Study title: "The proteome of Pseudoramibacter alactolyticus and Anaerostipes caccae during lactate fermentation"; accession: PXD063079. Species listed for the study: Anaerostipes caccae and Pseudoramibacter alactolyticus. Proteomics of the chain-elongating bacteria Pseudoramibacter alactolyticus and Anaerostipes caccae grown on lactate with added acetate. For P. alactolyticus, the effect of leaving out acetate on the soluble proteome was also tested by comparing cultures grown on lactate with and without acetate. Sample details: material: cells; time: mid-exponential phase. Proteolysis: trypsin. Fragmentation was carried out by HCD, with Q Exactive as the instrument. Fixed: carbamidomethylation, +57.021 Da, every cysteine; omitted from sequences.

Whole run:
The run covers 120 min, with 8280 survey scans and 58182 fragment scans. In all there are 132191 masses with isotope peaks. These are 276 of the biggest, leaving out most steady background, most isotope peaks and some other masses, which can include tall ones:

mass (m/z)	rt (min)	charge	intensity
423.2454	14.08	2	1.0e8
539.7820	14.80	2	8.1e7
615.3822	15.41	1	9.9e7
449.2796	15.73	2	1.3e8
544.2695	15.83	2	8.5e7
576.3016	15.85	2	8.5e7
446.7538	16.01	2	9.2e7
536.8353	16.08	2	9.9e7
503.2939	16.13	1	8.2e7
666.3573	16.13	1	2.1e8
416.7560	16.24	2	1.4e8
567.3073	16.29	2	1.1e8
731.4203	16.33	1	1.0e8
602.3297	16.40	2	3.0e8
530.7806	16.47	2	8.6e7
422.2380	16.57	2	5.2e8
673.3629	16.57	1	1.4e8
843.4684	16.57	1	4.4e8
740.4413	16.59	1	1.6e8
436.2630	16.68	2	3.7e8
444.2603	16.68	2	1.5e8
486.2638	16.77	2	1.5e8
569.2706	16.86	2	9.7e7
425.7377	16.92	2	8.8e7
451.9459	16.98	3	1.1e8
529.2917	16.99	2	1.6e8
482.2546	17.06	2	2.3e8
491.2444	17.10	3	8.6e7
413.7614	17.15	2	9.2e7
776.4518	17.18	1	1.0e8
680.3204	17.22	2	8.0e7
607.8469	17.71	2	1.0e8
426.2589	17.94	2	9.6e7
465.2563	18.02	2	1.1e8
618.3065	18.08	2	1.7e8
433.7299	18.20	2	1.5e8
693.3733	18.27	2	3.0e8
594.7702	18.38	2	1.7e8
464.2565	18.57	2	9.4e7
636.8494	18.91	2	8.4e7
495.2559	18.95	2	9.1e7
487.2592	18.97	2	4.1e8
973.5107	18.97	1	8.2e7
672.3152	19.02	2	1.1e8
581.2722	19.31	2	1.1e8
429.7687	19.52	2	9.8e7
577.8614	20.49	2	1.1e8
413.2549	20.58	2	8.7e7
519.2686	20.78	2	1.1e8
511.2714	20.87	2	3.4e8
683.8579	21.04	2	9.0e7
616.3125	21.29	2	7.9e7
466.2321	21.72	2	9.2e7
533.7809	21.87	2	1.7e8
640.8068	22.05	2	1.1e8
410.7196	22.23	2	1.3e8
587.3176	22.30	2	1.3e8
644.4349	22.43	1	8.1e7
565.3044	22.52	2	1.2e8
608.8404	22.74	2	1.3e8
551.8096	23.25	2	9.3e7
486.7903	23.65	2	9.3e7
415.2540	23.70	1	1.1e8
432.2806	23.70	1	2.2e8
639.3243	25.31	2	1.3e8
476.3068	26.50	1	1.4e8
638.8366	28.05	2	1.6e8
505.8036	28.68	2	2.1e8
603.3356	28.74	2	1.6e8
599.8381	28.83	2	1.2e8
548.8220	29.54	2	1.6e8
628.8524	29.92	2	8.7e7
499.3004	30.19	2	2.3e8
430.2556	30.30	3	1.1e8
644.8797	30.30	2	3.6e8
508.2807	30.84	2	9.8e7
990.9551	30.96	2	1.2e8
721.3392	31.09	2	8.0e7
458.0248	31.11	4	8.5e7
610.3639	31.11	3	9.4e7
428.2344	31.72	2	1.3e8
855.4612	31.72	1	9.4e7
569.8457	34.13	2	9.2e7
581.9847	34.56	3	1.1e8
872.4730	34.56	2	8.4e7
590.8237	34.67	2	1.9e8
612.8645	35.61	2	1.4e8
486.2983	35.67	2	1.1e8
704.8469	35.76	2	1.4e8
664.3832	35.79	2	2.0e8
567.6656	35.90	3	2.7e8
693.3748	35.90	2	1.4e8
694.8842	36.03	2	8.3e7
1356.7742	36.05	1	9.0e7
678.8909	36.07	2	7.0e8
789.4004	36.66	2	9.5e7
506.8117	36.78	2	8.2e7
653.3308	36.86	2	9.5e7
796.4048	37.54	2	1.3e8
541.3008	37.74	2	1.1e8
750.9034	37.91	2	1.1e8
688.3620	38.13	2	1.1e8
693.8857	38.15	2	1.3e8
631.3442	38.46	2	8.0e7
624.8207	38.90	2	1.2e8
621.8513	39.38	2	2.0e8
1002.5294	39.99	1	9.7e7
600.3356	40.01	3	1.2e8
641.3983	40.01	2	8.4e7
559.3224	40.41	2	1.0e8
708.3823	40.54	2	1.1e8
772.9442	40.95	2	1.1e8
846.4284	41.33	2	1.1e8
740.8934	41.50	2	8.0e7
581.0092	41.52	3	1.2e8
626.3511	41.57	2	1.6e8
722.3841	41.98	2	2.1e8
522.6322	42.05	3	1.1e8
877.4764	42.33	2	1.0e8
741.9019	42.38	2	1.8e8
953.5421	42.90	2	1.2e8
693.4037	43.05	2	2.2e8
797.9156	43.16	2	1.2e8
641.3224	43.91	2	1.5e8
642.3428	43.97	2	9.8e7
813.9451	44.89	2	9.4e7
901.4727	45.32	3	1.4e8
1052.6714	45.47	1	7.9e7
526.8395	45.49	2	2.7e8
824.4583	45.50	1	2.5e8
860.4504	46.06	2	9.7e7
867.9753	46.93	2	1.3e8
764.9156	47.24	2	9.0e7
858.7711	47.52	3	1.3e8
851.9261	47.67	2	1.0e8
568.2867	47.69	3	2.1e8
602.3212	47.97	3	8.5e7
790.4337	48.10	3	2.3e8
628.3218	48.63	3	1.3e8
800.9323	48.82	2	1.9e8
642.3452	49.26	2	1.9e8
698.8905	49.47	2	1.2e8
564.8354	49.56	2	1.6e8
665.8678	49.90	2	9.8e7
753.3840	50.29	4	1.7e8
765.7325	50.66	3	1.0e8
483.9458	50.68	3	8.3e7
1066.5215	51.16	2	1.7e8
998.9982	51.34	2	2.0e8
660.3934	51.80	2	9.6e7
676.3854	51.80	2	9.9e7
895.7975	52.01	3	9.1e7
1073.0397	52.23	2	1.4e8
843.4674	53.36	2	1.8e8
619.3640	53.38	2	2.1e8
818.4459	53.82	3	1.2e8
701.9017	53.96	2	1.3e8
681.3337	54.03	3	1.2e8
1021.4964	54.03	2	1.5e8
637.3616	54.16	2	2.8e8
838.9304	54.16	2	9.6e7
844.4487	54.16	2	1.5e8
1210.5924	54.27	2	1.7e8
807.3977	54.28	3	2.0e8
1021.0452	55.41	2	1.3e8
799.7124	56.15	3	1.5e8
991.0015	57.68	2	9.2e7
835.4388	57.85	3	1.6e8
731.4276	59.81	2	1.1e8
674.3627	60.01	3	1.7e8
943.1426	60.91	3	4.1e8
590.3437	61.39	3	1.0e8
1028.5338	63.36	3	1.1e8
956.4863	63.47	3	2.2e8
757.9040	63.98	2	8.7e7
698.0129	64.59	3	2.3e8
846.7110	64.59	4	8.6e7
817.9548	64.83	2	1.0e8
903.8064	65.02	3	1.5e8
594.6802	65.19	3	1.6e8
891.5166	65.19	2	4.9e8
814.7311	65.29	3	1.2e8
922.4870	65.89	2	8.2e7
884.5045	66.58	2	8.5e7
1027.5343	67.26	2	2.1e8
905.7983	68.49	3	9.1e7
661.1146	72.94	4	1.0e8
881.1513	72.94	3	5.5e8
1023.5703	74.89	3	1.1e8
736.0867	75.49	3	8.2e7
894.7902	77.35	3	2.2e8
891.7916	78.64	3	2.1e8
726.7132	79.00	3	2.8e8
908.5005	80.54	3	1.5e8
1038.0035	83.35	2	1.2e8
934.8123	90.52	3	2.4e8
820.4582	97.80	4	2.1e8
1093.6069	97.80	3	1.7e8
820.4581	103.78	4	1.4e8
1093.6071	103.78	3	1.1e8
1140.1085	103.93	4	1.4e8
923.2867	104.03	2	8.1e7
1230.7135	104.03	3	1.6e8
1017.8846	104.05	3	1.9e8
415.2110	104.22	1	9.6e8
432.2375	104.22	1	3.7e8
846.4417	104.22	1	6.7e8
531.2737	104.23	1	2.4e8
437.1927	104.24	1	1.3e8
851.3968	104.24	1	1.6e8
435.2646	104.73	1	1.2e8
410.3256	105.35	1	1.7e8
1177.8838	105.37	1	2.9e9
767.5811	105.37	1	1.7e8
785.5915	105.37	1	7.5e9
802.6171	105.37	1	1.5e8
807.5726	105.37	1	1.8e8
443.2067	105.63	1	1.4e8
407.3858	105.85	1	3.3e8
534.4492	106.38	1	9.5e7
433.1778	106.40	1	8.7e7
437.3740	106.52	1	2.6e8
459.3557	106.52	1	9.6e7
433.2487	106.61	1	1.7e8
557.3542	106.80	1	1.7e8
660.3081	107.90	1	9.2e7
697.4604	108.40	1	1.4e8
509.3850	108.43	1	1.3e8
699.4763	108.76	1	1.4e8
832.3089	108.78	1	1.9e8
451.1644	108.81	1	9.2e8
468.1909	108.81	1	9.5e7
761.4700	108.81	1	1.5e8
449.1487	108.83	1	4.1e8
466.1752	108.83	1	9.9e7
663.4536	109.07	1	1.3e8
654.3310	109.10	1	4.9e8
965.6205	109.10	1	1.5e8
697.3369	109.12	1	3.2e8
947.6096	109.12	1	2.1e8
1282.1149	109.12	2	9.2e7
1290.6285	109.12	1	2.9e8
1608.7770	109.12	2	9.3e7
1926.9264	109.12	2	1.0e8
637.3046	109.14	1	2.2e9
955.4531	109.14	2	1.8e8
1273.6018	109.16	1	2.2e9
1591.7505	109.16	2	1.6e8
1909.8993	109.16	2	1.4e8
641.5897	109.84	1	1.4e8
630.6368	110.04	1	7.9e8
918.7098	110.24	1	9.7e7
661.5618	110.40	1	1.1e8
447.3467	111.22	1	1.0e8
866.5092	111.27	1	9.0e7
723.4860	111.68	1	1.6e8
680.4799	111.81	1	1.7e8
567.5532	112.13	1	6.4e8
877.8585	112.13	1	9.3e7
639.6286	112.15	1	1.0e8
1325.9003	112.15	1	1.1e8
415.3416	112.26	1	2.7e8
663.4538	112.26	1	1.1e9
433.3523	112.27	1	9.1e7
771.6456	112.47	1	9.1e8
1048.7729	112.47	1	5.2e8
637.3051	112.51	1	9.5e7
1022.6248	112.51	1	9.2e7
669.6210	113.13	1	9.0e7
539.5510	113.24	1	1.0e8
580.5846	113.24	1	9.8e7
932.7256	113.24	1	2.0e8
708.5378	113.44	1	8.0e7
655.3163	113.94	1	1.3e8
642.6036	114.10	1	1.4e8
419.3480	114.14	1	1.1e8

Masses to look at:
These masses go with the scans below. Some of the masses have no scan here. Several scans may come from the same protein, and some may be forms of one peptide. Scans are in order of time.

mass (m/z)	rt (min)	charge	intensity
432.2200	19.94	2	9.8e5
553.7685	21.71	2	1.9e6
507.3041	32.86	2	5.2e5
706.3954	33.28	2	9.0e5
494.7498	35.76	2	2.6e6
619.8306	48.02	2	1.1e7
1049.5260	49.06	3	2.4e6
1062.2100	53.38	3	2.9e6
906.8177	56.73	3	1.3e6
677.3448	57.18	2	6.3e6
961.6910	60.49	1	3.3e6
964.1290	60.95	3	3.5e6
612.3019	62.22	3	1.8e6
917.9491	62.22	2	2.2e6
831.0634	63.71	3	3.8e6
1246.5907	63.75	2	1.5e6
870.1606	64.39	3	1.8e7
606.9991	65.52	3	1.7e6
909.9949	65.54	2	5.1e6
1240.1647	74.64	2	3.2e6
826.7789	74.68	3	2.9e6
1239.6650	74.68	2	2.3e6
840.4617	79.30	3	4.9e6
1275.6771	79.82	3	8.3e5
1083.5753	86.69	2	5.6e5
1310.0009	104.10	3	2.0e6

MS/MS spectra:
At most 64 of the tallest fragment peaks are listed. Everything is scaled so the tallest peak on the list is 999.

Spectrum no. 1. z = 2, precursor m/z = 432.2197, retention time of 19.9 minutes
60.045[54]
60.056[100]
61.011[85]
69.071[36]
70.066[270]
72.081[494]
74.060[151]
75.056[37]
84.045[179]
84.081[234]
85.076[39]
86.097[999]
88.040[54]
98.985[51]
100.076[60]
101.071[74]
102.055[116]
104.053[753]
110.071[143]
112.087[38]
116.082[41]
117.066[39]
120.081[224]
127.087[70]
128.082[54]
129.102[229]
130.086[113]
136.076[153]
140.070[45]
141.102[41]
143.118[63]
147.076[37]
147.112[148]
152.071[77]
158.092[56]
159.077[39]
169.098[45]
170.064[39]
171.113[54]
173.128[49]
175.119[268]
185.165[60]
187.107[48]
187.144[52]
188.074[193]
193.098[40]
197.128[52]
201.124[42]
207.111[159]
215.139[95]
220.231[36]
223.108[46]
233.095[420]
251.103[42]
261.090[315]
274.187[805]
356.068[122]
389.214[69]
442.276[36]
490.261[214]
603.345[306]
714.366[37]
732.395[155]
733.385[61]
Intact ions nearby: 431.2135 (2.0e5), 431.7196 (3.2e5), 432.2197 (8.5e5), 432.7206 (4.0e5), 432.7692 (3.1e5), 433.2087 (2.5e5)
Peak annotations:
m/z 175.119: y1 +R
m/z 274.187: y2 +V
m/z 389.214: y3 +D
m/z 490.261: y4 +T
m/z 603.345: y5 +I
m/z 732.395: y6 +E
m/z 261.090: b2 +ME
m/z 158.092: y1-NH3
m/z 233.095: a2
m/z 187.144: internal IT-CO
m/z 197.128: internal IT-H2O
m/z 215.139: internal IT
m/z 72.081: V immonium
m/z 74.060: T immonium
m/z 84.045: E-H2O immonium
m/z 86.097: L/I immonium
m/z 88.040: D immonium
m/z 102.055: E immonium
m/z 104.053: M immonium
m/z 112.087: R-NH3 immonium
Candidate: MEITDVR
Match probability: 99%
Could also be: none found

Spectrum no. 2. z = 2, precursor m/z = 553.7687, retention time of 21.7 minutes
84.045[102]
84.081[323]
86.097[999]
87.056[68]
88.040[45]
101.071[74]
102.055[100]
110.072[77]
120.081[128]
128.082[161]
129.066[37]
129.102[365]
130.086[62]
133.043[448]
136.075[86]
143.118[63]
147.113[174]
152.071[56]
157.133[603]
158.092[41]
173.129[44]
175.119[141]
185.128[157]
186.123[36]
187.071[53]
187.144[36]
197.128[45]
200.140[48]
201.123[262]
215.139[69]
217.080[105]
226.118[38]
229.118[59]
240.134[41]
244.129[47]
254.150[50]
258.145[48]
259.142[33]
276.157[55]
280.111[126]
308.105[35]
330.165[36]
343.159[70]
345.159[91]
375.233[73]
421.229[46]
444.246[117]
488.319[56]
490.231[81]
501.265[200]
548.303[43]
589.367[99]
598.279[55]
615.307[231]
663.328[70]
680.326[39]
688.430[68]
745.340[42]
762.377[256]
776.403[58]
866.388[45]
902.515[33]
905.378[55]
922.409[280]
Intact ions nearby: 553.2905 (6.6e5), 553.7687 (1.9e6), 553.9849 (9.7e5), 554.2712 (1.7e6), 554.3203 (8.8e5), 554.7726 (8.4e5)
Peak annotations:
m/z 147.113: y1 +K
m/z 276.157: y2 +E
m/z 444.246: y4 +PA
m/z 501.265: y5 +G
m/z 615.307: y6 +N
m/z 762.377: y7 +F
m/z 922.409: y8 +C
m/z 185.128: b2 +AL
m/z 345.159: b3 +C
m/z 129.102: y1-H2O
m/z 130.086: y1-NH3
m/z 258.145: y2-H2O
m/z 330.165: y3-NH3
m/z 598.279: y6-NH3
m/z 905.378: y8-NH3
m/z 157.133: a2
m/z 226.118: internal GPA
m/z 280.111: internal CF-CO
m/z 308.105: internal CF
m/z 84.045: E-H2O immonium
m/z 84.081: K-NH3 immonium
m/z 86.097: L/I immonium
m/z 87.056: N immonium
m/z 102.055: E immonium
m/z 120.081: F immonium
m/z 133.043: C(cam) immonium
Candidate: ALCFNGPAEK
Match probability: 99%
Could also be: none found

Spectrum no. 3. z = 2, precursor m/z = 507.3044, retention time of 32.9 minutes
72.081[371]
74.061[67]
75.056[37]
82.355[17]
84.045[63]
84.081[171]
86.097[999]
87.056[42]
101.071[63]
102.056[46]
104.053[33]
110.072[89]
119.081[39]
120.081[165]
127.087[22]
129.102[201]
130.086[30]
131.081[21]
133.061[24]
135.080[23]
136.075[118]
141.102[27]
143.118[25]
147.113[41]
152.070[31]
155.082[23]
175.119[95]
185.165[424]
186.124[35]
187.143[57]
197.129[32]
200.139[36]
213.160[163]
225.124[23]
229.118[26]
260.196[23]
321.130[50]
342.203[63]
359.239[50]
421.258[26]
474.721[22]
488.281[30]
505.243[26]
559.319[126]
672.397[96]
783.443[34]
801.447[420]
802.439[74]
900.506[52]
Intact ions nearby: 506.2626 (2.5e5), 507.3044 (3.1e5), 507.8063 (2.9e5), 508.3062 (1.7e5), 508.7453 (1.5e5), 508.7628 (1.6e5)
Peak annotations:
m/z 175.119: y1 +R
m/z 359.239: y3 +AL
m/z 488.281: y4 +E
m/z 559.319: y5 +A
m/z 672.397: y6 +I
m/z 801.447: y7 +E
m/z 900.506: y8 +V
m/z 213.160: b2 +IV
m/z 342.203: b3 +E
m/z 783.443: y7-H2O
m/z 185.165: a2
m/z 229.118: internal VE
m/z 72.081: V immonium
m/z 84.045: E-H2O immonium
m/z 86.097: L/I immonium
m/z 102.056: E immonium
Candidate: IVEIAEALR
Match probability: 99%
Could also be: none found

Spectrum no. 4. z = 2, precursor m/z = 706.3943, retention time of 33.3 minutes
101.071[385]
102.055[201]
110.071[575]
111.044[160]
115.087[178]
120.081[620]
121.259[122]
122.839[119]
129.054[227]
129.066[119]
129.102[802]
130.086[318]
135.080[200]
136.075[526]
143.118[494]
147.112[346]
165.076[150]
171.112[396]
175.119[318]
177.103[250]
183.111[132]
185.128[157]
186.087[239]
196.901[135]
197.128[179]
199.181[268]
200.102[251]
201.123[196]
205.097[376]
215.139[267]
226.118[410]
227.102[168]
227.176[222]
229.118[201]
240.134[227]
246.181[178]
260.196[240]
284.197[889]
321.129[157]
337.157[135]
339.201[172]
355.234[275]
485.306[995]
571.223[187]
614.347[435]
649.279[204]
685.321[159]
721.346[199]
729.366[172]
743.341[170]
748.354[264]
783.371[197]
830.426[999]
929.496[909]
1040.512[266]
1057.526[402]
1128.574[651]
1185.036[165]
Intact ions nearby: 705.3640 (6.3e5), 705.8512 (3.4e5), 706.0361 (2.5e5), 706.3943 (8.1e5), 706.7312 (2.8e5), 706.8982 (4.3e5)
Peak annotations:
m/z 147.112: y1 +K
m/z 260.196: y2 +I
m/z 485.306: y4 +PQ
m/z 614.347: y5 +E
m/z 729.366: y6 +D
m/z 830.426: y7 +T
m/z 929.496: y8 +V
m/z 1128.574: y10 +AQ
m/z 171.112: b2 +GL
m/z 284.197: b3 +I
m/z 355.234: b4 +A
m/z 129.102: y1-H2O
m/z 130.086: y1-NH3
m/z 1040.512: y9-NH3
m/z 143.118: a2
m/z 183.111: internal VT-H2O
m/z 185.128: internal IA
m/z 199.181: internal LI-CO
m/z 200.102: internal AQ
m/z 201.123: internal VT
m/z 226.118: internal PQ
m/z 227.102: internal EP
m/z 227.176: internal LI
m/z 339.201: internal PQI
m/z 101.071: Q immonium
m/z 102.055: E immonium
Candidate: GLIAQVTDEPQIK
Match probability: 99%
Could also be: none found

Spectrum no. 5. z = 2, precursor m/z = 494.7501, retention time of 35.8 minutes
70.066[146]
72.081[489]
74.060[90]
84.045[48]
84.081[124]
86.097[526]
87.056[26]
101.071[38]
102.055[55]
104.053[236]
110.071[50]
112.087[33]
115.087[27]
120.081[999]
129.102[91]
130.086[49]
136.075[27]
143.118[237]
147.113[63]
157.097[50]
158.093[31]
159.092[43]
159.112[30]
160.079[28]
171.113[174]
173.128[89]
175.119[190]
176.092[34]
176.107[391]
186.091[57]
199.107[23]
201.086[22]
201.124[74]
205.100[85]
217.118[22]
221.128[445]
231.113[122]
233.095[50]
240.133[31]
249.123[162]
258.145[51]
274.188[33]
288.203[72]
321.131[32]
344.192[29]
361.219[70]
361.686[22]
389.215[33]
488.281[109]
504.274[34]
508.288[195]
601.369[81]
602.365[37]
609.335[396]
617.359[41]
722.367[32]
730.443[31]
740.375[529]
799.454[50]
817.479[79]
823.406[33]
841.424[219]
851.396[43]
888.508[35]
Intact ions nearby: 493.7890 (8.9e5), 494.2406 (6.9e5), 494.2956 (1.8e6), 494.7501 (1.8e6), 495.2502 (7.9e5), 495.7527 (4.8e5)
Peak annotations:
m/z 175.119: y1 +R
m/z 274.188: y2 +V
m/z 361.219: y3 +S
m/z 508.288: y4 +F
m/z 609.335: y5 +T
m/z 740.375: y6 +M
m/z 841.424: y7 +T
m/z 249.123: b2 +FT
m/z 158.093: y1-NH3
m/z 344.192: y3-NH3
m/z 722.367: y6-H2O
m/z 361.686: y6-H2O++
m/z 823.406: y7-H2O
m/z 231.113: b2-H2O
m/z 221.128: a2
m/z 205.100: internal TM-CO
m/z 233.095: internal TM
m/z 72.081: V immonium
m/z 74.060: T immonium
m/z 104.053: M immonium
m/z 112.087: R-NH3 immonium
m/z 120.081: F immonium
Candidate: FTMTFSVR
Match probability: 99%
Could also be: none found

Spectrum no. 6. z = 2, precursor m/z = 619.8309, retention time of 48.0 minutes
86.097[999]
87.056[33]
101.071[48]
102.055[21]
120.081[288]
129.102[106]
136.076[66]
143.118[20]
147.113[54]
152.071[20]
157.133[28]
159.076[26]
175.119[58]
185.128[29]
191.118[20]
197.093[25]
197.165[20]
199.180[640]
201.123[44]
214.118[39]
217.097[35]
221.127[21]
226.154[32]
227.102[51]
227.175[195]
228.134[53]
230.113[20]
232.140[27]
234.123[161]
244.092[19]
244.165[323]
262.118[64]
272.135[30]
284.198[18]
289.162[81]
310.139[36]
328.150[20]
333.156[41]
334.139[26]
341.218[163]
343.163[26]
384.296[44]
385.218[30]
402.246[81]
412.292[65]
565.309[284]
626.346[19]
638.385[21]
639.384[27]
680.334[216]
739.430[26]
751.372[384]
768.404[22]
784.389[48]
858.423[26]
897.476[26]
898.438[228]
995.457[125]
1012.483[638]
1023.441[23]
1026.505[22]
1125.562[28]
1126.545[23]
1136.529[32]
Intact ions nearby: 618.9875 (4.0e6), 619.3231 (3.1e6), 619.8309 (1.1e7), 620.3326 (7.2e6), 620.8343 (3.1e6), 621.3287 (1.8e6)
Peak annotations:
m/z 175.119: y1 +R
m/z 232.140: y2 +G
m/z 289.162: y3 +G
m/z 402.246: y4 +L
m/z 565.309: y5 +Y
m/z 680.334: y6 +D
m/z 751.372: y7 +A
m/z 898.438: y8 +F
m/z 1012.483: y9 +N
m/z 1125.562: y10 +I
m/z 227.175: b2 +LI
m/z 341.218: b3 +N
m/z 272.135: y3-NH3
m/z 385.218: y4-NH3
m/z 995.457: y9-NH3
m/z 199.180: a2
m/z 228.134: internal IN
m/z 234.123: internal NF-CO
m/z 262.118: internal NF
m/z 333.156: internal NFA
m/z 334.139: internal FAD
m/z 86.097: L/I immonium
m/z 87.056: N immonium
m/z 120.081: F immonium
m/z 136.076: Y immonium
Candidate: LINFADYLGGR
Match probability: 99%
Could also be: none found

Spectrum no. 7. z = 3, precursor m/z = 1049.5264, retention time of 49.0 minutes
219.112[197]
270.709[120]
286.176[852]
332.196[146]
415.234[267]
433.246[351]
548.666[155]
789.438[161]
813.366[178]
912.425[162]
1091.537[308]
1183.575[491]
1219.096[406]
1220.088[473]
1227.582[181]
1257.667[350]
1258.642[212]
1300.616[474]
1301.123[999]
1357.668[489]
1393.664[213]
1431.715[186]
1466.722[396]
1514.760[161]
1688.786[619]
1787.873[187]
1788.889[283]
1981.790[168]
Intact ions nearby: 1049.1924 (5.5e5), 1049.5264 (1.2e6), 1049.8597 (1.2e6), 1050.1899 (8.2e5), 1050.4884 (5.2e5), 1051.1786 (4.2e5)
Peak annotations:
m/z 1257.667: y10
m/z 1688.786: y15
m/z 1787.873: y16 +V
m/z 1183.575: y22++
m/z 1219.096: y23++ +A
m/z 1300.616: y24++ +Y
m/z 286.176: b3 +TIA
m/z 433.246: b4 +F
m/z 1514.760: b15
m/z 415.234: b4-H2O
m/z 219.112: internal AF
m/z 332.196: internal IAF
m/z 1301.123: y24++ M+1
m/z 1788.889: y16 M+1
Candidate: TIAFLYAGQGAQHVGMGADLYERYPAFAK as its M+1 isotope
Match probability: 90%
Could also be: none found

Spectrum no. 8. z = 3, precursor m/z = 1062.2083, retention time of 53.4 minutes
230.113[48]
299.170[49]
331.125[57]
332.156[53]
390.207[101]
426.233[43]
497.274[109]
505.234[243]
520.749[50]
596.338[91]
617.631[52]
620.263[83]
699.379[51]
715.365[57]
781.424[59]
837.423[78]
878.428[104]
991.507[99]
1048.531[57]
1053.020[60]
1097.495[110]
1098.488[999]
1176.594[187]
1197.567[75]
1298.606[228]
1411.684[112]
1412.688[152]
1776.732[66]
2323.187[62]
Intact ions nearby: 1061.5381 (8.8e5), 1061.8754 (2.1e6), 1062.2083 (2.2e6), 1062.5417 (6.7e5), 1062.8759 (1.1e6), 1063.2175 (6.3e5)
Peak annotations: none made
Candidate: no confident match

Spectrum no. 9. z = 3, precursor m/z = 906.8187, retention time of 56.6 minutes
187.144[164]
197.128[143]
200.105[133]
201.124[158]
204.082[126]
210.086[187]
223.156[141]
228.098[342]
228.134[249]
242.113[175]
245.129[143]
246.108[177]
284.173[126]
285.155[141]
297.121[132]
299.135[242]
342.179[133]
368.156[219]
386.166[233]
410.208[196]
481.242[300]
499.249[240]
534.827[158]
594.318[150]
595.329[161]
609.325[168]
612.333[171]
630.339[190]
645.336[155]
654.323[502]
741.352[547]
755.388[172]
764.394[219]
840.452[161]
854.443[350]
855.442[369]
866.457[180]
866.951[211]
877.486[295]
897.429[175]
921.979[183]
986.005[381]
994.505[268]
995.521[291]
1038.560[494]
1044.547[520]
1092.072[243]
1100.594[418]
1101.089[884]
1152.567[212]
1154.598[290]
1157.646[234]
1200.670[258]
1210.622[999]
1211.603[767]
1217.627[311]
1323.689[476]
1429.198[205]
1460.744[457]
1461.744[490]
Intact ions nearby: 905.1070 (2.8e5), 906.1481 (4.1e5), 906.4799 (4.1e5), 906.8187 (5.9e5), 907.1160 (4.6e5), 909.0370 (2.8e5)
Peak annotations:
m/z 654.323: y6
m/z 741.352: y7 +S
m/z 854.443: y8 +L
m/z 1038.560: y10 +AI
m/z 1210.622: y12 +GD
m/z 1323.689: y13 +L
m/z 1460.744: y14 +H
m/z 866.457: y17++ +GTL
m/z 994.505: y19++ +QQ
m/z 1100.594: y21++ +LV
m/z 1200.670: y23++ +SI
m/z 246.108: b3 +GST
m/z 630.339: b7
m/z 921.979: y18-NH3++
m/z 986.005: y19-NH3++
m/z 1092.072: y21-NH3++
m/z 228.098: b3-H2O
m/z 299.135: b4-H2O
m/z 386.166: b5-H2O
m/z 499.249: b6-H2O
m/z 612.333: b7-H2O
m/z 840.452: b9-NH3
m/z 866.951: b18-NH3++
m/z 201.124: internal SI
m/z 228.134: internal VQ
m/z 855.442: y8 M+1
m/z 1101.089: y21++ M+1
m/z 1461.744: y14 M+1
Candidate: GSTASILVQQGTLHLGDAILSGTTYGR as its M+2 isotope
Match probability: 98%
Could also be: none found

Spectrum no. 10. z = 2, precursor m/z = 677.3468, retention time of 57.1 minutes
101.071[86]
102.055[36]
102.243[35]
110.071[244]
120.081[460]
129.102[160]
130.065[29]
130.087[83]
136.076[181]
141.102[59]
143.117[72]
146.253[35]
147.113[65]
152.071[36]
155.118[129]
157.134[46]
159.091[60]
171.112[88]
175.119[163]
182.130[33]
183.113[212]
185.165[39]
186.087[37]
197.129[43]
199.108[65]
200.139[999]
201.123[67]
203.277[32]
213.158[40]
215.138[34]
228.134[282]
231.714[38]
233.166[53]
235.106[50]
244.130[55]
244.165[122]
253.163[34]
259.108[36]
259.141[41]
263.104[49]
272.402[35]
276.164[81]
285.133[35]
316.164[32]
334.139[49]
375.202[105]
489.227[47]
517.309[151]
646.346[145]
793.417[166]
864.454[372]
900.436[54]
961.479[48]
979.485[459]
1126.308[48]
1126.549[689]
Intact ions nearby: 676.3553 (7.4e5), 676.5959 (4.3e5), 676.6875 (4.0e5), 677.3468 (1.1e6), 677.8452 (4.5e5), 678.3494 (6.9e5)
Peak annotations:
m/z 175.119: y1 +R
m/z 276.164: y2 +T
m/z 517.309: y4 +QI
m/z 646.346: y5 +E
m/z 793.417: y6 +F
m/z 864.454: y7 +A
m/z 979.485: y8 +D
m/z 1126.549: y9 +F
m/z 228.134: b2 +NL
m/z 375.202: b3 +F
m/z 259.141: y2-NH3
m/z 961.479: y8-H2O
m/z 200.139: a2
m/z 197.129: internal IT-H2O
m/z 215.138: internal IT
m/z 235.106: internal FD-CO
m/z 263.104: internal FD
m/z 334.139: internal FDA
m/z 101.071: Q immonium
m/z 102.055: E immonium
m/z 120.081: F immonium
Candidate: NLFDAFEQITR
Match probability: 99%
Could also be: none found

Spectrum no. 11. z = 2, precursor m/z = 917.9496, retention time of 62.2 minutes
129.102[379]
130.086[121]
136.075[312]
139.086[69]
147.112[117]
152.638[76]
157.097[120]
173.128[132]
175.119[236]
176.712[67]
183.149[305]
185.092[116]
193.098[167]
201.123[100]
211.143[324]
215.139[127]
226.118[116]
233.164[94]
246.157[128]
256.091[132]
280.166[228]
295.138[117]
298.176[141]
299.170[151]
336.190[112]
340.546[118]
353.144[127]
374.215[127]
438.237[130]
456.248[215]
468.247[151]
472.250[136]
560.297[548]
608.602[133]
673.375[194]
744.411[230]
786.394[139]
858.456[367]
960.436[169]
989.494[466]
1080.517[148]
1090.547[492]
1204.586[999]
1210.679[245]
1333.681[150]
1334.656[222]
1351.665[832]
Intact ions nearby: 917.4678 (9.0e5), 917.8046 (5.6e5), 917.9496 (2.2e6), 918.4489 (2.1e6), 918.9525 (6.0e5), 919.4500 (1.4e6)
Peak annotations:
m/z 175.119: y1 +R
m/z 246.157: y2 +A
m/z 374.215: y3 +Q
m/z 560.297: y4 +W
m/z 673.375: y5 +I
m/z 744.411: y6 +A
m/z 858.456: y7 +N
m/z 989.494: y8 +M
m/z 1090.547: y9 +T
m/z 1204.586: y10 +N
m/z 1351.665: y11 +F
m/z 256.091: b3-H2O
m/z 353.144: b4-H2O
m/z 157.097: internal SP-CO
m/z 183.149: internal PL-CO
m/z 185.092: internal SP
m/z 211.143: internal PL
m/z 280.166: internal SPL-H2O
m/z 298.176: internal SPL
m/z 299.170: internal NAI
Candidate: ADSPLFNTMNAIWQAR
Match probability: 99%
Could also be: none found

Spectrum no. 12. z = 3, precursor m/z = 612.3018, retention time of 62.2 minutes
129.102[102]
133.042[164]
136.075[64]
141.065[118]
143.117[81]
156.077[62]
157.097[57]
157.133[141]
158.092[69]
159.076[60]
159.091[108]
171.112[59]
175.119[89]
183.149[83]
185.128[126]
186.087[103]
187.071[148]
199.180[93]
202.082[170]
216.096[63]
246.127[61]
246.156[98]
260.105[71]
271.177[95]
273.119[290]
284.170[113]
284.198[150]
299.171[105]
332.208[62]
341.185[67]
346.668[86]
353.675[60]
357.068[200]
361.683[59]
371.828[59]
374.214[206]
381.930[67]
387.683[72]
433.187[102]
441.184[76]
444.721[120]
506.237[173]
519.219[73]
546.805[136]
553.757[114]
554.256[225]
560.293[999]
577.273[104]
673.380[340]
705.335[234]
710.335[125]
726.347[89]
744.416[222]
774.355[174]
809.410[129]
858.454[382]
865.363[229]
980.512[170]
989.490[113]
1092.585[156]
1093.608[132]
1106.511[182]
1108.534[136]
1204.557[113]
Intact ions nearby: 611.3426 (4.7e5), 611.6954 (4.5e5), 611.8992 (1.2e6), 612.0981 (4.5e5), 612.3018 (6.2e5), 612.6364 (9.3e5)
The same neutral mass as scan 11, at another charge and at about the same time. The peaks in common include that scan's y1, y2, y3, y4, y5, y6, y7 and y8.
Peak annotations:
m/z 175.119: y1 +R
m/z 246.156: y2 +A
m/z 374.214: y3 +Q
m/z 560.293: y4 +W
m/z 673.380: y5 +I
m/z 744.416: y6 +A
m/z 858.454: y7 +N
m/z 989.490: y8 +M
m/z 187.071: b2 +AD
m/z 158.092: y1-NH3
m/z 159.076: a2
m/z 299.171: internal NAI
m/z 159.091: W immonium
Candidate: ADSPLFNTMNAIWQAR
Match probability: 99%
Could also be: none found

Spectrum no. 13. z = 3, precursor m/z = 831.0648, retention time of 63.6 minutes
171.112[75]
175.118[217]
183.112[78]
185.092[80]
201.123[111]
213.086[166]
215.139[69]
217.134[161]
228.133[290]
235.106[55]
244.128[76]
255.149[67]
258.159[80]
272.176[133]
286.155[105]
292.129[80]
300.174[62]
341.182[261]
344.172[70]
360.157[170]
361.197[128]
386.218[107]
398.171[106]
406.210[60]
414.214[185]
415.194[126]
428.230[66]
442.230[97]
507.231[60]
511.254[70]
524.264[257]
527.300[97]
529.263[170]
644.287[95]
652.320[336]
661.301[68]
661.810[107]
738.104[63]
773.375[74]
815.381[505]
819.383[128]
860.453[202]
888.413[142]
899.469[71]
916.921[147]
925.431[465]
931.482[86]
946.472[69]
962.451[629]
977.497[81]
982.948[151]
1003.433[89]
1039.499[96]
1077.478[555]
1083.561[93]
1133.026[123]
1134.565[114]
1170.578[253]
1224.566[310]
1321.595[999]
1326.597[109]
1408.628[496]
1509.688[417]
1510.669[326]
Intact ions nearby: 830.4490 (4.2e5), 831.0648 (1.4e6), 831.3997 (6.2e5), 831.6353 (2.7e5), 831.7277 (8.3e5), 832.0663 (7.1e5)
Peak annotations:
m/z 175.118: y1 +R
m/z 361.197: y2 +W
m/z 524.264: y3 +Y
m/z 652.320: y4 +Q
m/z 815.381: y5 +Y
m/z 962.451: y6 +F
m/z 1077.478: y7 +D
m/z 1224.566: y8 +F
m/z 1321.595: y9 +P
m/z 661.301: y9++
m/z 1408.628: y10 +S
m/z 1509.688: y11 +T
m/z 819.383: y12++ +K
m/z 925.431: y14++ +PD
m/z 982.948: y15++ +D
m/z 1039.499: y16++ +L
m/z 228.133: b3 +GAV
m/z 414.214: b4 +W
m/z 527.300: b5 +L
m/z 1083.561: b10
m/z 1170.578: b11 +S
m/z 344.172: y2-NH3
m/z 507.231: y3-NH3
m/z 916.921: y14-NH3++
m/z 386.218: a4
m/z 171.112: internal AV
m/z 185.092: internal SP
m/z 213.086: internal DP
m/z 244.128: internal DK
m/z 258.159: internal VW-CO
m/z 286.155: internal VW
m/z 292.129: internal YQ
m/z 341.182: internal PDK
m/z 360.157: internal PFD
m/z 415.194: internal WLD
m/z 442.230: internal PDKT
m/z 529.263: internal PDKTS
Candidate: GAVWLDPDKTSPFDFYQYWR
Match probability: 99%
Could also be: none found

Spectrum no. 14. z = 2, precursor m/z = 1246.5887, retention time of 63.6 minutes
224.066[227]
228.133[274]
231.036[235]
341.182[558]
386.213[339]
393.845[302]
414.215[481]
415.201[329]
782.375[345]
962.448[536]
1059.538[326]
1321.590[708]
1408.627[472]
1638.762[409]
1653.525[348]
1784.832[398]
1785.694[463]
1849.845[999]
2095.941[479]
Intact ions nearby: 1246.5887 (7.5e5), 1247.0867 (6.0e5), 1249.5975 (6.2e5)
Peak annotations:
m/z 962.448: y6
m/z 1321.590: y9 +PFD
m/z 1408.627: y10 +S
m/z 1849.845: y14
m/z 228.133: b3 +GAV
m/z 414.215: b4 +W
m/z 341.182: internal PDK
Candidate: GAVWLDPDKTSPFDFYQYWR as its M+1 isotope
Match probability: 90%
Could also be: none found

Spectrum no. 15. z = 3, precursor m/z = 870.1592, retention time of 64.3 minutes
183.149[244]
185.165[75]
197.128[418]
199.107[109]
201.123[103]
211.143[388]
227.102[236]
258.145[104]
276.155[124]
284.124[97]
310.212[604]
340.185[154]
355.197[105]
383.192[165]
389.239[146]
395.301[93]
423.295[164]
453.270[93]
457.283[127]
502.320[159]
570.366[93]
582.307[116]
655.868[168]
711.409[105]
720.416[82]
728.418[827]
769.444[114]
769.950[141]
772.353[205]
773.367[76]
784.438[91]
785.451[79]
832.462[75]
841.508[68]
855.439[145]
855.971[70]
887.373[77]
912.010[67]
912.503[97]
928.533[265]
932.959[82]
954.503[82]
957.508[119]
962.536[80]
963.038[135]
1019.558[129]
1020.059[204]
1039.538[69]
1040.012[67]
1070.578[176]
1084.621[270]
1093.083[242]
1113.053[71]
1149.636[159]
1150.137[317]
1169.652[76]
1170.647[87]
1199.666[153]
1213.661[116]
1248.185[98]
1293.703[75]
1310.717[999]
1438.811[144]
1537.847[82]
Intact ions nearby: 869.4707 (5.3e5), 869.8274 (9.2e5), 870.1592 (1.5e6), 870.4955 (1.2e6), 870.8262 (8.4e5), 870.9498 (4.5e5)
Peak annotations:
m/z 276.155: y2 +EK
m/z 389.239: y3 +L
m/z 502.320: y4 +L
m/z 728.418: y6 +PE
m/z 841.508: y7 +I
m/z 928.533: y8 +S
m/z 1084.621: y10 +GV
m/z 1213.661: y11 +E
m/z 1310.717: y12 +P
m/z 655.868: y12++
m/z 1438.811: y13 +K
m/z 769.444: y14++ +V
m/z 912.010: y17++ +LGD
m/z 962.536: y18++ +T
m/z 1019.558: y19++ +N
m/z 1093.083: y20++ +F
m/z 1149.636: y21++ +L
m/z 211.143: b2 +IP
m/z 310.212: b3 +V
m/z 423.295: b4 +L
m/z 570.366: b5 +F
m/z 785.451: b7 +NT
m/z 1070.578: b10 +LGD
m/z 1169.652: b11 +V
m/z 258.145: y2-H2O
m/z 1293.703: y12-NH3
m/z 183.149: a2
m/z 395.301: a4
m/z 197.128: internal PV
m/z 199.107: internal PE-CO
m/z 201.123: internal SI
m/z 227.102: internal PE
m/z 284.124: internal PEG
m/z 340.185: internal IPE
m/z 355.197: internal KPE
m/z 383.192: internal PEGV
m/z 453.270: internal IPEL
m/z 457.283: internal PVLF
m/z 769.950: y14++ M+1
m/z 963.038: y18++ M+1
m/z 1020.059: y19++ M+1
m/z 1150.137: y21++ M+1
m/z 1170.647: b11 M+1
Candidate: IPVLFNTLGDVKPEGVSIPELLEK as its M+1 isotope
Match probability: 99%
Could also be: none found

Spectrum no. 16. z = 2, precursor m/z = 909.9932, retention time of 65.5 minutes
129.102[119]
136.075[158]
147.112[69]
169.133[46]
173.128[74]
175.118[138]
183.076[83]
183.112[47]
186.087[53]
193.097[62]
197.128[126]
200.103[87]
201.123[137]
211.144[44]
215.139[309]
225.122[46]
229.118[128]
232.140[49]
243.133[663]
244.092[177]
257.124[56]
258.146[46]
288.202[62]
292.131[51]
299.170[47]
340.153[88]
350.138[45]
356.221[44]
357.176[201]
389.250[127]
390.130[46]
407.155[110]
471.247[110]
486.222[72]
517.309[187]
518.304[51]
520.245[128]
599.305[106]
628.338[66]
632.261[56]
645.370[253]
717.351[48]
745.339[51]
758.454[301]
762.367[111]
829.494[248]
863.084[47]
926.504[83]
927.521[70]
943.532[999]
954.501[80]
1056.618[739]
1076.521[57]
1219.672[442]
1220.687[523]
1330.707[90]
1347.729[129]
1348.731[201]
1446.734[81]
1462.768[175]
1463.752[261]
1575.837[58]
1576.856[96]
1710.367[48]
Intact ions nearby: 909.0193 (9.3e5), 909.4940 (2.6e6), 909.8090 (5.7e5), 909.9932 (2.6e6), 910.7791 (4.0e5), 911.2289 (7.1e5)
Peak annotations:
m/z 175.118: y1 +R
m/z 288.202: y2 +L
m/z 389.250: y3 +T
m/z 517.309: y4 +Q
m/z 645.370: y5 +Q
m/z 758.454: y6 +L
m/z 829.494: y7 +A
m/z 943.532: y8 +N
m/z 1056.618: y9 +I
m/z 1219.672: y10 +Y
m/z 1347.729: y11 +Q
m/z 1462.768: y12 +D
m/z 1575.837: y13 +L
m/z 243.133: b2 +LE
m/z 356.221: b3 +L
m/z 471.247: b4 +D
m/z 599.305: b5 +Q
m/z 762.367: b6 +Y
m/z 628.338: y5-NH3
m/z 926.504: y8-NH3
m/z 1330.707: y11-NH3
m/z 225.122: b2-H2O
m/z 745.339: b6-NH3
m/z 215.139: a2
m/z 186.087: internal NA
m/z 201.123: internal LD-CO
m/z 229.118: internal LD
m/z 244.092: internal DQ
m/z 257.124: internal QQ
m/z 292.131: internal QY
m/z 299.170: internal INA
m/z 357.176: internal LDQ
m/z 407.155: internal DQY
m/z 486.222: internal ELDQ
m/z 136.075: Y immonium
m/z 1348.731: y11 M+1
Candidate: LELDQYINALQQTLR as its M+1 isotope
Match probability: 99%
Could also be: none found

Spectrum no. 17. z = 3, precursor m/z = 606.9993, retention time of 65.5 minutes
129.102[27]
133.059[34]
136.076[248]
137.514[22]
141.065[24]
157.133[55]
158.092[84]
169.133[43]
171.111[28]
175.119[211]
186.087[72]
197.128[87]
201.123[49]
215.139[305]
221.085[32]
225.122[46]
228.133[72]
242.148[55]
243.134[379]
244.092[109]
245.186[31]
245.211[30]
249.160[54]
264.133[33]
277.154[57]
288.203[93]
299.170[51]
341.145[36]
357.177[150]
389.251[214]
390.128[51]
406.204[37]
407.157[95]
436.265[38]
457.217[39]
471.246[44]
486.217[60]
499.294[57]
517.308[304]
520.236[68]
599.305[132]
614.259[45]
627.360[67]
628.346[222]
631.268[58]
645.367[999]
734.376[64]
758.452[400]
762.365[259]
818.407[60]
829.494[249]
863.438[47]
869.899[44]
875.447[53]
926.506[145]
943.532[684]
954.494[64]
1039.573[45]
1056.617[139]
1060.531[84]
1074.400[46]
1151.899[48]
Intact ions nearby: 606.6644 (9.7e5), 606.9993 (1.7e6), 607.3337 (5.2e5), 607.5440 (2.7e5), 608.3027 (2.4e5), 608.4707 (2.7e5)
Peak annotations:
m/z 175.119: y1 +R
m/z 288.203: y2 +L
m/z 389.251: y3 +T
m/z 517.308: y4 +Q
m/z 645.367: y5 +Q
m/z 758.452: y6 +L
m/z 829.494: y7 +A
m/z 943.532: y8 +N
m/z 1056.617: y9 +I
m/z 243.134: b2 +LE
m/z 471.246: b4 +LD
m/z 599.305: b5 +Q
m/z 762.365: b6 +Y
m/z 875.447: b7 +I
m/z 1060.531: b9 +NA
m/z 158.092: y1-NH3
m/z 499.294: y4-H2O
m/z 627.360: y5-H2O
m/z 628.346: y5-NH3
m/z 926.506: y8-NH3
m/z 225.122: b2-H2O
m/z 215.139: a2
m/z 734.376: a6
m/z 186.087: internal NA
m/z 228.133: internal IN
m/z 242.148: internal LQ
m/z 244.092: internal DQ
m/z 249.160: internal YI-CO
m/z 277.154: internal YI
m/z 299.170: internal INA
m/z 357.177: internal LDQ
m/z 407.157: internal DQY
m/z 486.217: internal ELDQ
m/z 136.076: Y immonium
Candidate: LELDQYINALQQTLR as its M+1 isotope
Match probability: 99%
Could also be: none found

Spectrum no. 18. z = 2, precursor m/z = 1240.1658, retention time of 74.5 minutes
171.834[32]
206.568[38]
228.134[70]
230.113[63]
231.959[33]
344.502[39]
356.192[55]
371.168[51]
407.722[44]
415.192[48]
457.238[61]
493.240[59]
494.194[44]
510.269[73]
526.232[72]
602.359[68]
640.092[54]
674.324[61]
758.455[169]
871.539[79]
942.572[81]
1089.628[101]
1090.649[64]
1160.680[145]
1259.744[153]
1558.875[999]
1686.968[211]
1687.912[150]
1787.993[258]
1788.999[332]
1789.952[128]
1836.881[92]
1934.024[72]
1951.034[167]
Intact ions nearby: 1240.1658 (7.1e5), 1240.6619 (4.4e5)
Peak annotations:
m/z 602.359: y5
m/z 758.455: y7 +GV
m/z 871.539: y8 +I
m/z 942.572: y9 +A
m/z 1089.628: y10 +F
m/z 1160.680: y11 +A
m/z 1259.744: y12 +V
m/z 1558.875: y15 +PAM
m/z 1686.968: y16 +Q
m/z 1787.993: y17 +T
m/z 1951.034: y18 +Y
m/z 228.134: b2 +LN
m/z 356.192: b3 +Q
m/z 457.238: b4 +T
m/z 1934.024: y18-NH3
m/z 510.269: b5-H2O
m/z 674.324: b6-NH3
m/z 230.113: internal QT
m/z 415.192: internal NQTA
m/z 1788.999: y17 M+1
Candidate: LNQTAYTQPAMVAFAIGVTNVLR as its M+1 isotope
Match probability: 99%
Could also be: none found

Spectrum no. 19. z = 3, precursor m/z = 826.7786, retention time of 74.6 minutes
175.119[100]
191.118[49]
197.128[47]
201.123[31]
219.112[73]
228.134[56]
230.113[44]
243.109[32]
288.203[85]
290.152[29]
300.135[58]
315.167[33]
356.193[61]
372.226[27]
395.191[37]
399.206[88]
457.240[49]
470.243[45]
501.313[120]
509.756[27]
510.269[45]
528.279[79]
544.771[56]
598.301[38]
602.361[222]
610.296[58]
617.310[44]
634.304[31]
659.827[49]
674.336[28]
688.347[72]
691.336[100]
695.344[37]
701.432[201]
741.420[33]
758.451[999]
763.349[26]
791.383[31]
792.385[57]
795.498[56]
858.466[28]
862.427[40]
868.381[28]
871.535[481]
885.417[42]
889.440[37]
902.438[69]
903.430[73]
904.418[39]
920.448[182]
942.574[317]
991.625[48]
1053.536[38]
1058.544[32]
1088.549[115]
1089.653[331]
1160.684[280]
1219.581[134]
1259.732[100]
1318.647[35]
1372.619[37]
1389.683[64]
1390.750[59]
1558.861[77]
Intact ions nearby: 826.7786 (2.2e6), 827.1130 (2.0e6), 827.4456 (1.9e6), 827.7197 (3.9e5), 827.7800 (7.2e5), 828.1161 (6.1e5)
Peak annotations:
m/z 175.119: y1 +R
m/z 288.203: y2 +L
m/z 501.313: y4 +NV
m/z 602.361: y5 +T
m/z 701.432: y6 +V
m/z 758.451: y7 +G
m/z 871.535: y8 +I
m/z 942.574: y9 +A
m/z 1089.653: y10 +F
m/z 1160.684: y11 +A
m/z 1558.861: y15
m/z 228.134: b2 +LN
m/z 356.193: b3 +Q
m/z 457.240: b4 +T
m/z 528.279: b5 +A
m/z 691.336: b6 +Y
m/z 792.385: b7 +T
m/z 920.448: b8 +Q
m/z 1219.581: b11 +PAM
m/z 1318.647: b12 +V
m/z 1389.683: b13 +A
m/z 741.420: y7-NH3
m/z 510.269: b5-H2O
m/z 902.438: b8-H2O
m/z 903.430: b8-NH3
m/z 191.118: internal AF-CO
m/z 201.123: internal VT
m/z 219.112: internal AF
m/z 230.113: internal QT
m/z 243.109: internal NQ
m/z 290.152: internal AFA
m/z 300.135: internal PAM
m/z 315.167: internal VTN
m/z 399.206: internal PAMV
m/z 470.243: internal PAMVA
m/z 617.310: internal PAMVAF
Candidate: LNQTAYTQPAMVAFAIGVTNVLR
Match probability: 99%
Could also be: none found

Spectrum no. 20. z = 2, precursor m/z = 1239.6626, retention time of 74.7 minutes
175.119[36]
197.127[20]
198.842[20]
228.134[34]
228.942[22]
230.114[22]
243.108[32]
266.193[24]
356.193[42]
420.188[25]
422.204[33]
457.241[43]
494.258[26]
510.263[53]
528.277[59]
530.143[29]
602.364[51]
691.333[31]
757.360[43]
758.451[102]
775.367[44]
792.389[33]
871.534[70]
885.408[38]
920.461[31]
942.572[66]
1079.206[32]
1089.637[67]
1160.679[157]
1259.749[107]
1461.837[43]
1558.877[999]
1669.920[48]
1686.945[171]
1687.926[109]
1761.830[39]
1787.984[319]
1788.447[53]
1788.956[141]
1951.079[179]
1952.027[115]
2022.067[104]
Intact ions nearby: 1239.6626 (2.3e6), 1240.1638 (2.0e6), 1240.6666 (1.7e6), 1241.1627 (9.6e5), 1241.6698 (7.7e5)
Same neutral mass as scan 19, in a different charge state and at about the same time. Shared peaks include scan 19's y1, y5, y7, y8, y9, y10, y11 and y15.
Peak annotations:
m/z 175.119: y1 +R
m/z 602.364: y5
m/z 758.451: y7 +GV
m/z 871.534: y8 +I
m/z 942.572: y9 +A
m/z 1089.637: y10 +F
m/z 1160.679: y11 +A
m/z 1259.749: y12 +V
m/z 1461.837: y14 +AM
m/z 1558.877: y15 +P
m/z 1686.945: y16 +Q
m/z 1787.984: y17 +T
m/z 2022.067: y19 +AY
m/z 228.134: b2 +LN
m/z 356.193: b3 +Q
m/z 457.241: b4 +T
m/z 528.277: b5 +A
m/z 691.333: b6 +Y
m/z 792.389: b7 +T
m/z 1669.920: y16-NH3
m/z 510.263: b5-H2O
m/z 775.367: b7-NH3
m/z 230.114: internal QT
m/z 243.108: internal NQ
Candidate: LNQTAYTQPAMVAFAIGVTNVLR
Match probability: 99%
Could also be: none found

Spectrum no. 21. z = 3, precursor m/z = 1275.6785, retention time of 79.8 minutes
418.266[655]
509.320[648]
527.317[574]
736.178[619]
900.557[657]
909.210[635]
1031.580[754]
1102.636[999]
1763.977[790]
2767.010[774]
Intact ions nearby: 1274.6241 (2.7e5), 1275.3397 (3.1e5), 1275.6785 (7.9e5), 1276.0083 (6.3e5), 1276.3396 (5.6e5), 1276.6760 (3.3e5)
Peak annotations:
m/z 418.266: y4
m/z 900.557: y9
m/z 1031.580: y10 +M
m/z 1102.636: y11 +A
m/z 527.317: b6
Candidate: GLAATITLSGLAGGHSGDAIDQFGLNANVAMGQILATIGK as its M+1 isotope
Match probability: 55%
Could also be: another sequence or form - 45%

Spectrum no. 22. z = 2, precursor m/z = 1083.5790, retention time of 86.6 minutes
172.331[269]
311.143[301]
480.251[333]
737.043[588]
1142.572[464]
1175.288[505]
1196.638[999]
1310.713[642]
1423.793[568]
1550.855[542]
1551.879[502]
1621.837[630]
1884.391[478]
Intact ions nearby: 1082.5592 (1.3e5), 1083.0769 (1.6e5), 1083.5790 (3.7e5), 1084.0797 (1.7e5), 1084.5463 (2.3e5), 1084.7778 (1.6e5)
Peak annotations:
m/z 480.251: y4
m/z 1196.638: y10
m/z 1550.855: y14
Candidate: AITEEAGALLIFDEVITGFR as its M+1 isotope
Match probability: 60%
Could also be: another sequence or form - 40%

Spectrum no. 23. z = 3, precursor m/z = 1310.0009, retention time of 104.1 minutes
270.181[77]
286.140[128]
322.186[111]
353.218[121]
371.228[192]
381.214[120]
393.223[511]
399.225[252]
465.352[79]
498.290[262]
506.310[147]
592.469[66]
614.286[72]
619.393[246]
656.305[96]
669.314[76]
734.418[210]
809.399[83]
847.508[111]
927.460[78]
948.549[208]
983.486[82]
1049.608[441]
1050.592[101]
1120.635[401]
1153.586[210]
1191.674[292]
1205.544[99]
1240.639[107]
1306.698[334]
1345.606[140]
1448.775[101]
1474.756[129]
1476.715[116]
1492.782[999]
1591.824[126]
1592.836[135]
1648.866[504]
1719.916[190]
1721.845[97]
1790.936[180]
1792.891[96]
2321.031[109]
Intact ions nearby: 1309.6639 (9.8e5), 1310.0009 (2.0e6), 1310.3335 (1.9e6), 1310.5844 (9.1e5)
Peak annotations:
m/z 322.186: y2 +FR
m/z 393.223: y3 +A
m/z 506.310: y4 +I
m/z 619.393: y5 +L
m/z 734.418: y6 +D
m/z 847.508: y7 +L
m/z 948.549: y8 +T
m/z 1049.608: y9 +T
m/z 1120.635: y10 +A
m/z 1191.674: y11 +A
m/z 1306.698: y12 +D
m/z 1492.782: y13 +W
m/z 1591.824: y14 +V
m/z 1648.866: y15 +G
m/z 1719.916: y16 +A
m/z 1790.936: y17 +A
m/z 286.140: b3 +EVG
m/z 399.225: b4 +I
m/z 498.290: b5 +V
m/z 983.486: b10
m/z 1153.586: b12 +GL
m/z 1240.639: b13 +S
m/z 1474.756: y13-H2O
m/z 381.214: b4-H2O
m/z 371.228: a4
m/z 270.181: internal VGI
m/z 1592.836: y14 M+1
Candidate: EVGIVPDMAAGLSLGEYSALYAAGVWDAATTLDLIAFR as its M+1 isotope
Match probability: 99%
Could also be: none found

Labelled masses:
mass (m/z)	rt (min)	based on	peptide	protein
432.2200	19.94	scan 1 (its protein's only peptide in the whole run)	MEITDVR	spoVG (rests on one peptide)
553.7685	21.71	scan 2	ALCFNGPAEK	fabD
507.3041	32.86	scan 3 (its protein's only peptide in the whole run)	IVEIAEALR	DNA-binding helix-turn-helix protein (E6MH07) (rests on one peptide)
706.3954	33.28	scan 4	GLIAQVTDEPQIK	tyrS
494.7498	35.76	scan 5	FTMTFSVR	pepD
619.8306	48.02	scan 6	LINFADYLGGR	pepD
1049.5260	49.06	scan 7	TIAFLYAGQGAQHVGMGADLYERYPAFAK as its M+1 isotope	fabD
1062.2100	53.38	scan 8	unlabelled	-
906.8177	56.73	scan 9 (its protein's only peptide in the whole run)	GSTASILVQQGTLHLGDAILSGTTYGR as its M+2 isotope	infB (rests on one peptide)
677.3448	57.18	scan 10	NLFDAFEQITR	pepD
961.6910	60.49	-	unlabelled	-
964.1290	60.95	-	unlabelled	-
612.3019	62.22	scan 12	ADSPLFNTMNAIWQAR	pepD
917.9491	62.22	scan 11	ADSPLFNTMNAIWQAR	pepD
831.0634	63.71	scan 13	GAVWLDPDKTSPFDFYQYWR	tyrS
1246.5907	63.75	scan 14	GAVWLDPDKTSPFDFYQYWR as its M+1 isotope	tyrS
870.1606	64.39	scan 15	IPVLFNTLGDVKPEGVSIPELLEK as its M+1 isotope	fabD
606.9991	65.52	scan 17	LELDQYINALQQTLR as its M+1 isotope	pepD
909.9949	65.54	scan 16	LELDQYINALQQTLR as its M+1 isotope	pepD
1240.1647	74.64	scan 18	LNQTAYTQPAMVAFAIGVTNVLR as its M+1 isotope	fabD
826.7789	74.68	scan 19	LNQTAYTQPAMVAFAIGVTNVLR	fabD
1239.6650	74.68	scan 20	LNQTAYTQPAMVAFAIGVTNVLR	fabD
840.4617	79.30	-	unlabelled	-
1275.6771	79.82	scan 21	GLAATITLSGLAGGHSGDAIDQFGLNANVAMGQILATIGK as its M+1 isotope (uncertain)	pepD, if the peptide is right
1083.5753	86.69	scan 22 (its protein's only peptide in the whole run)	AITEEAGALLIFDEVITGFR as its M+1 isotope (uncertain)	hemL, if the peptide is right (rests on one peptide)
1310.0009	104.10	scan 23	EVGIVPDMAAGLSLGEYSALYAAGVWDAATTLDLIAFR as its M+1 isotope	fabD

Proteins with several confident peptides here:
- Scans 2, 7, 15, 18, 19, 20 and 23: 5 peptides of Malonyl CoA-acyl carrier protein transacylase (fabD, E6MHX1). These scans cover residues 2-30, 43-113 and 222-245 of its 307 residues.
- Scans 4, 13 and 14: 2 peptides of Tyrosine--tRNA ligase (tyrS, E6MEJ6). These scans cover residues 17-29 and 240-259 of its 413 residues.
- Scans 5, 6, 10, 11, 12, 16 and 17: 5 peptides of Cytosol non-specific dipeptidase (pepD, E6MHF6). These scans cover residues 12-22, 274-288, 361-368, 382-392 and 406-421 of its 486 residues. Scan 21 may belong here too.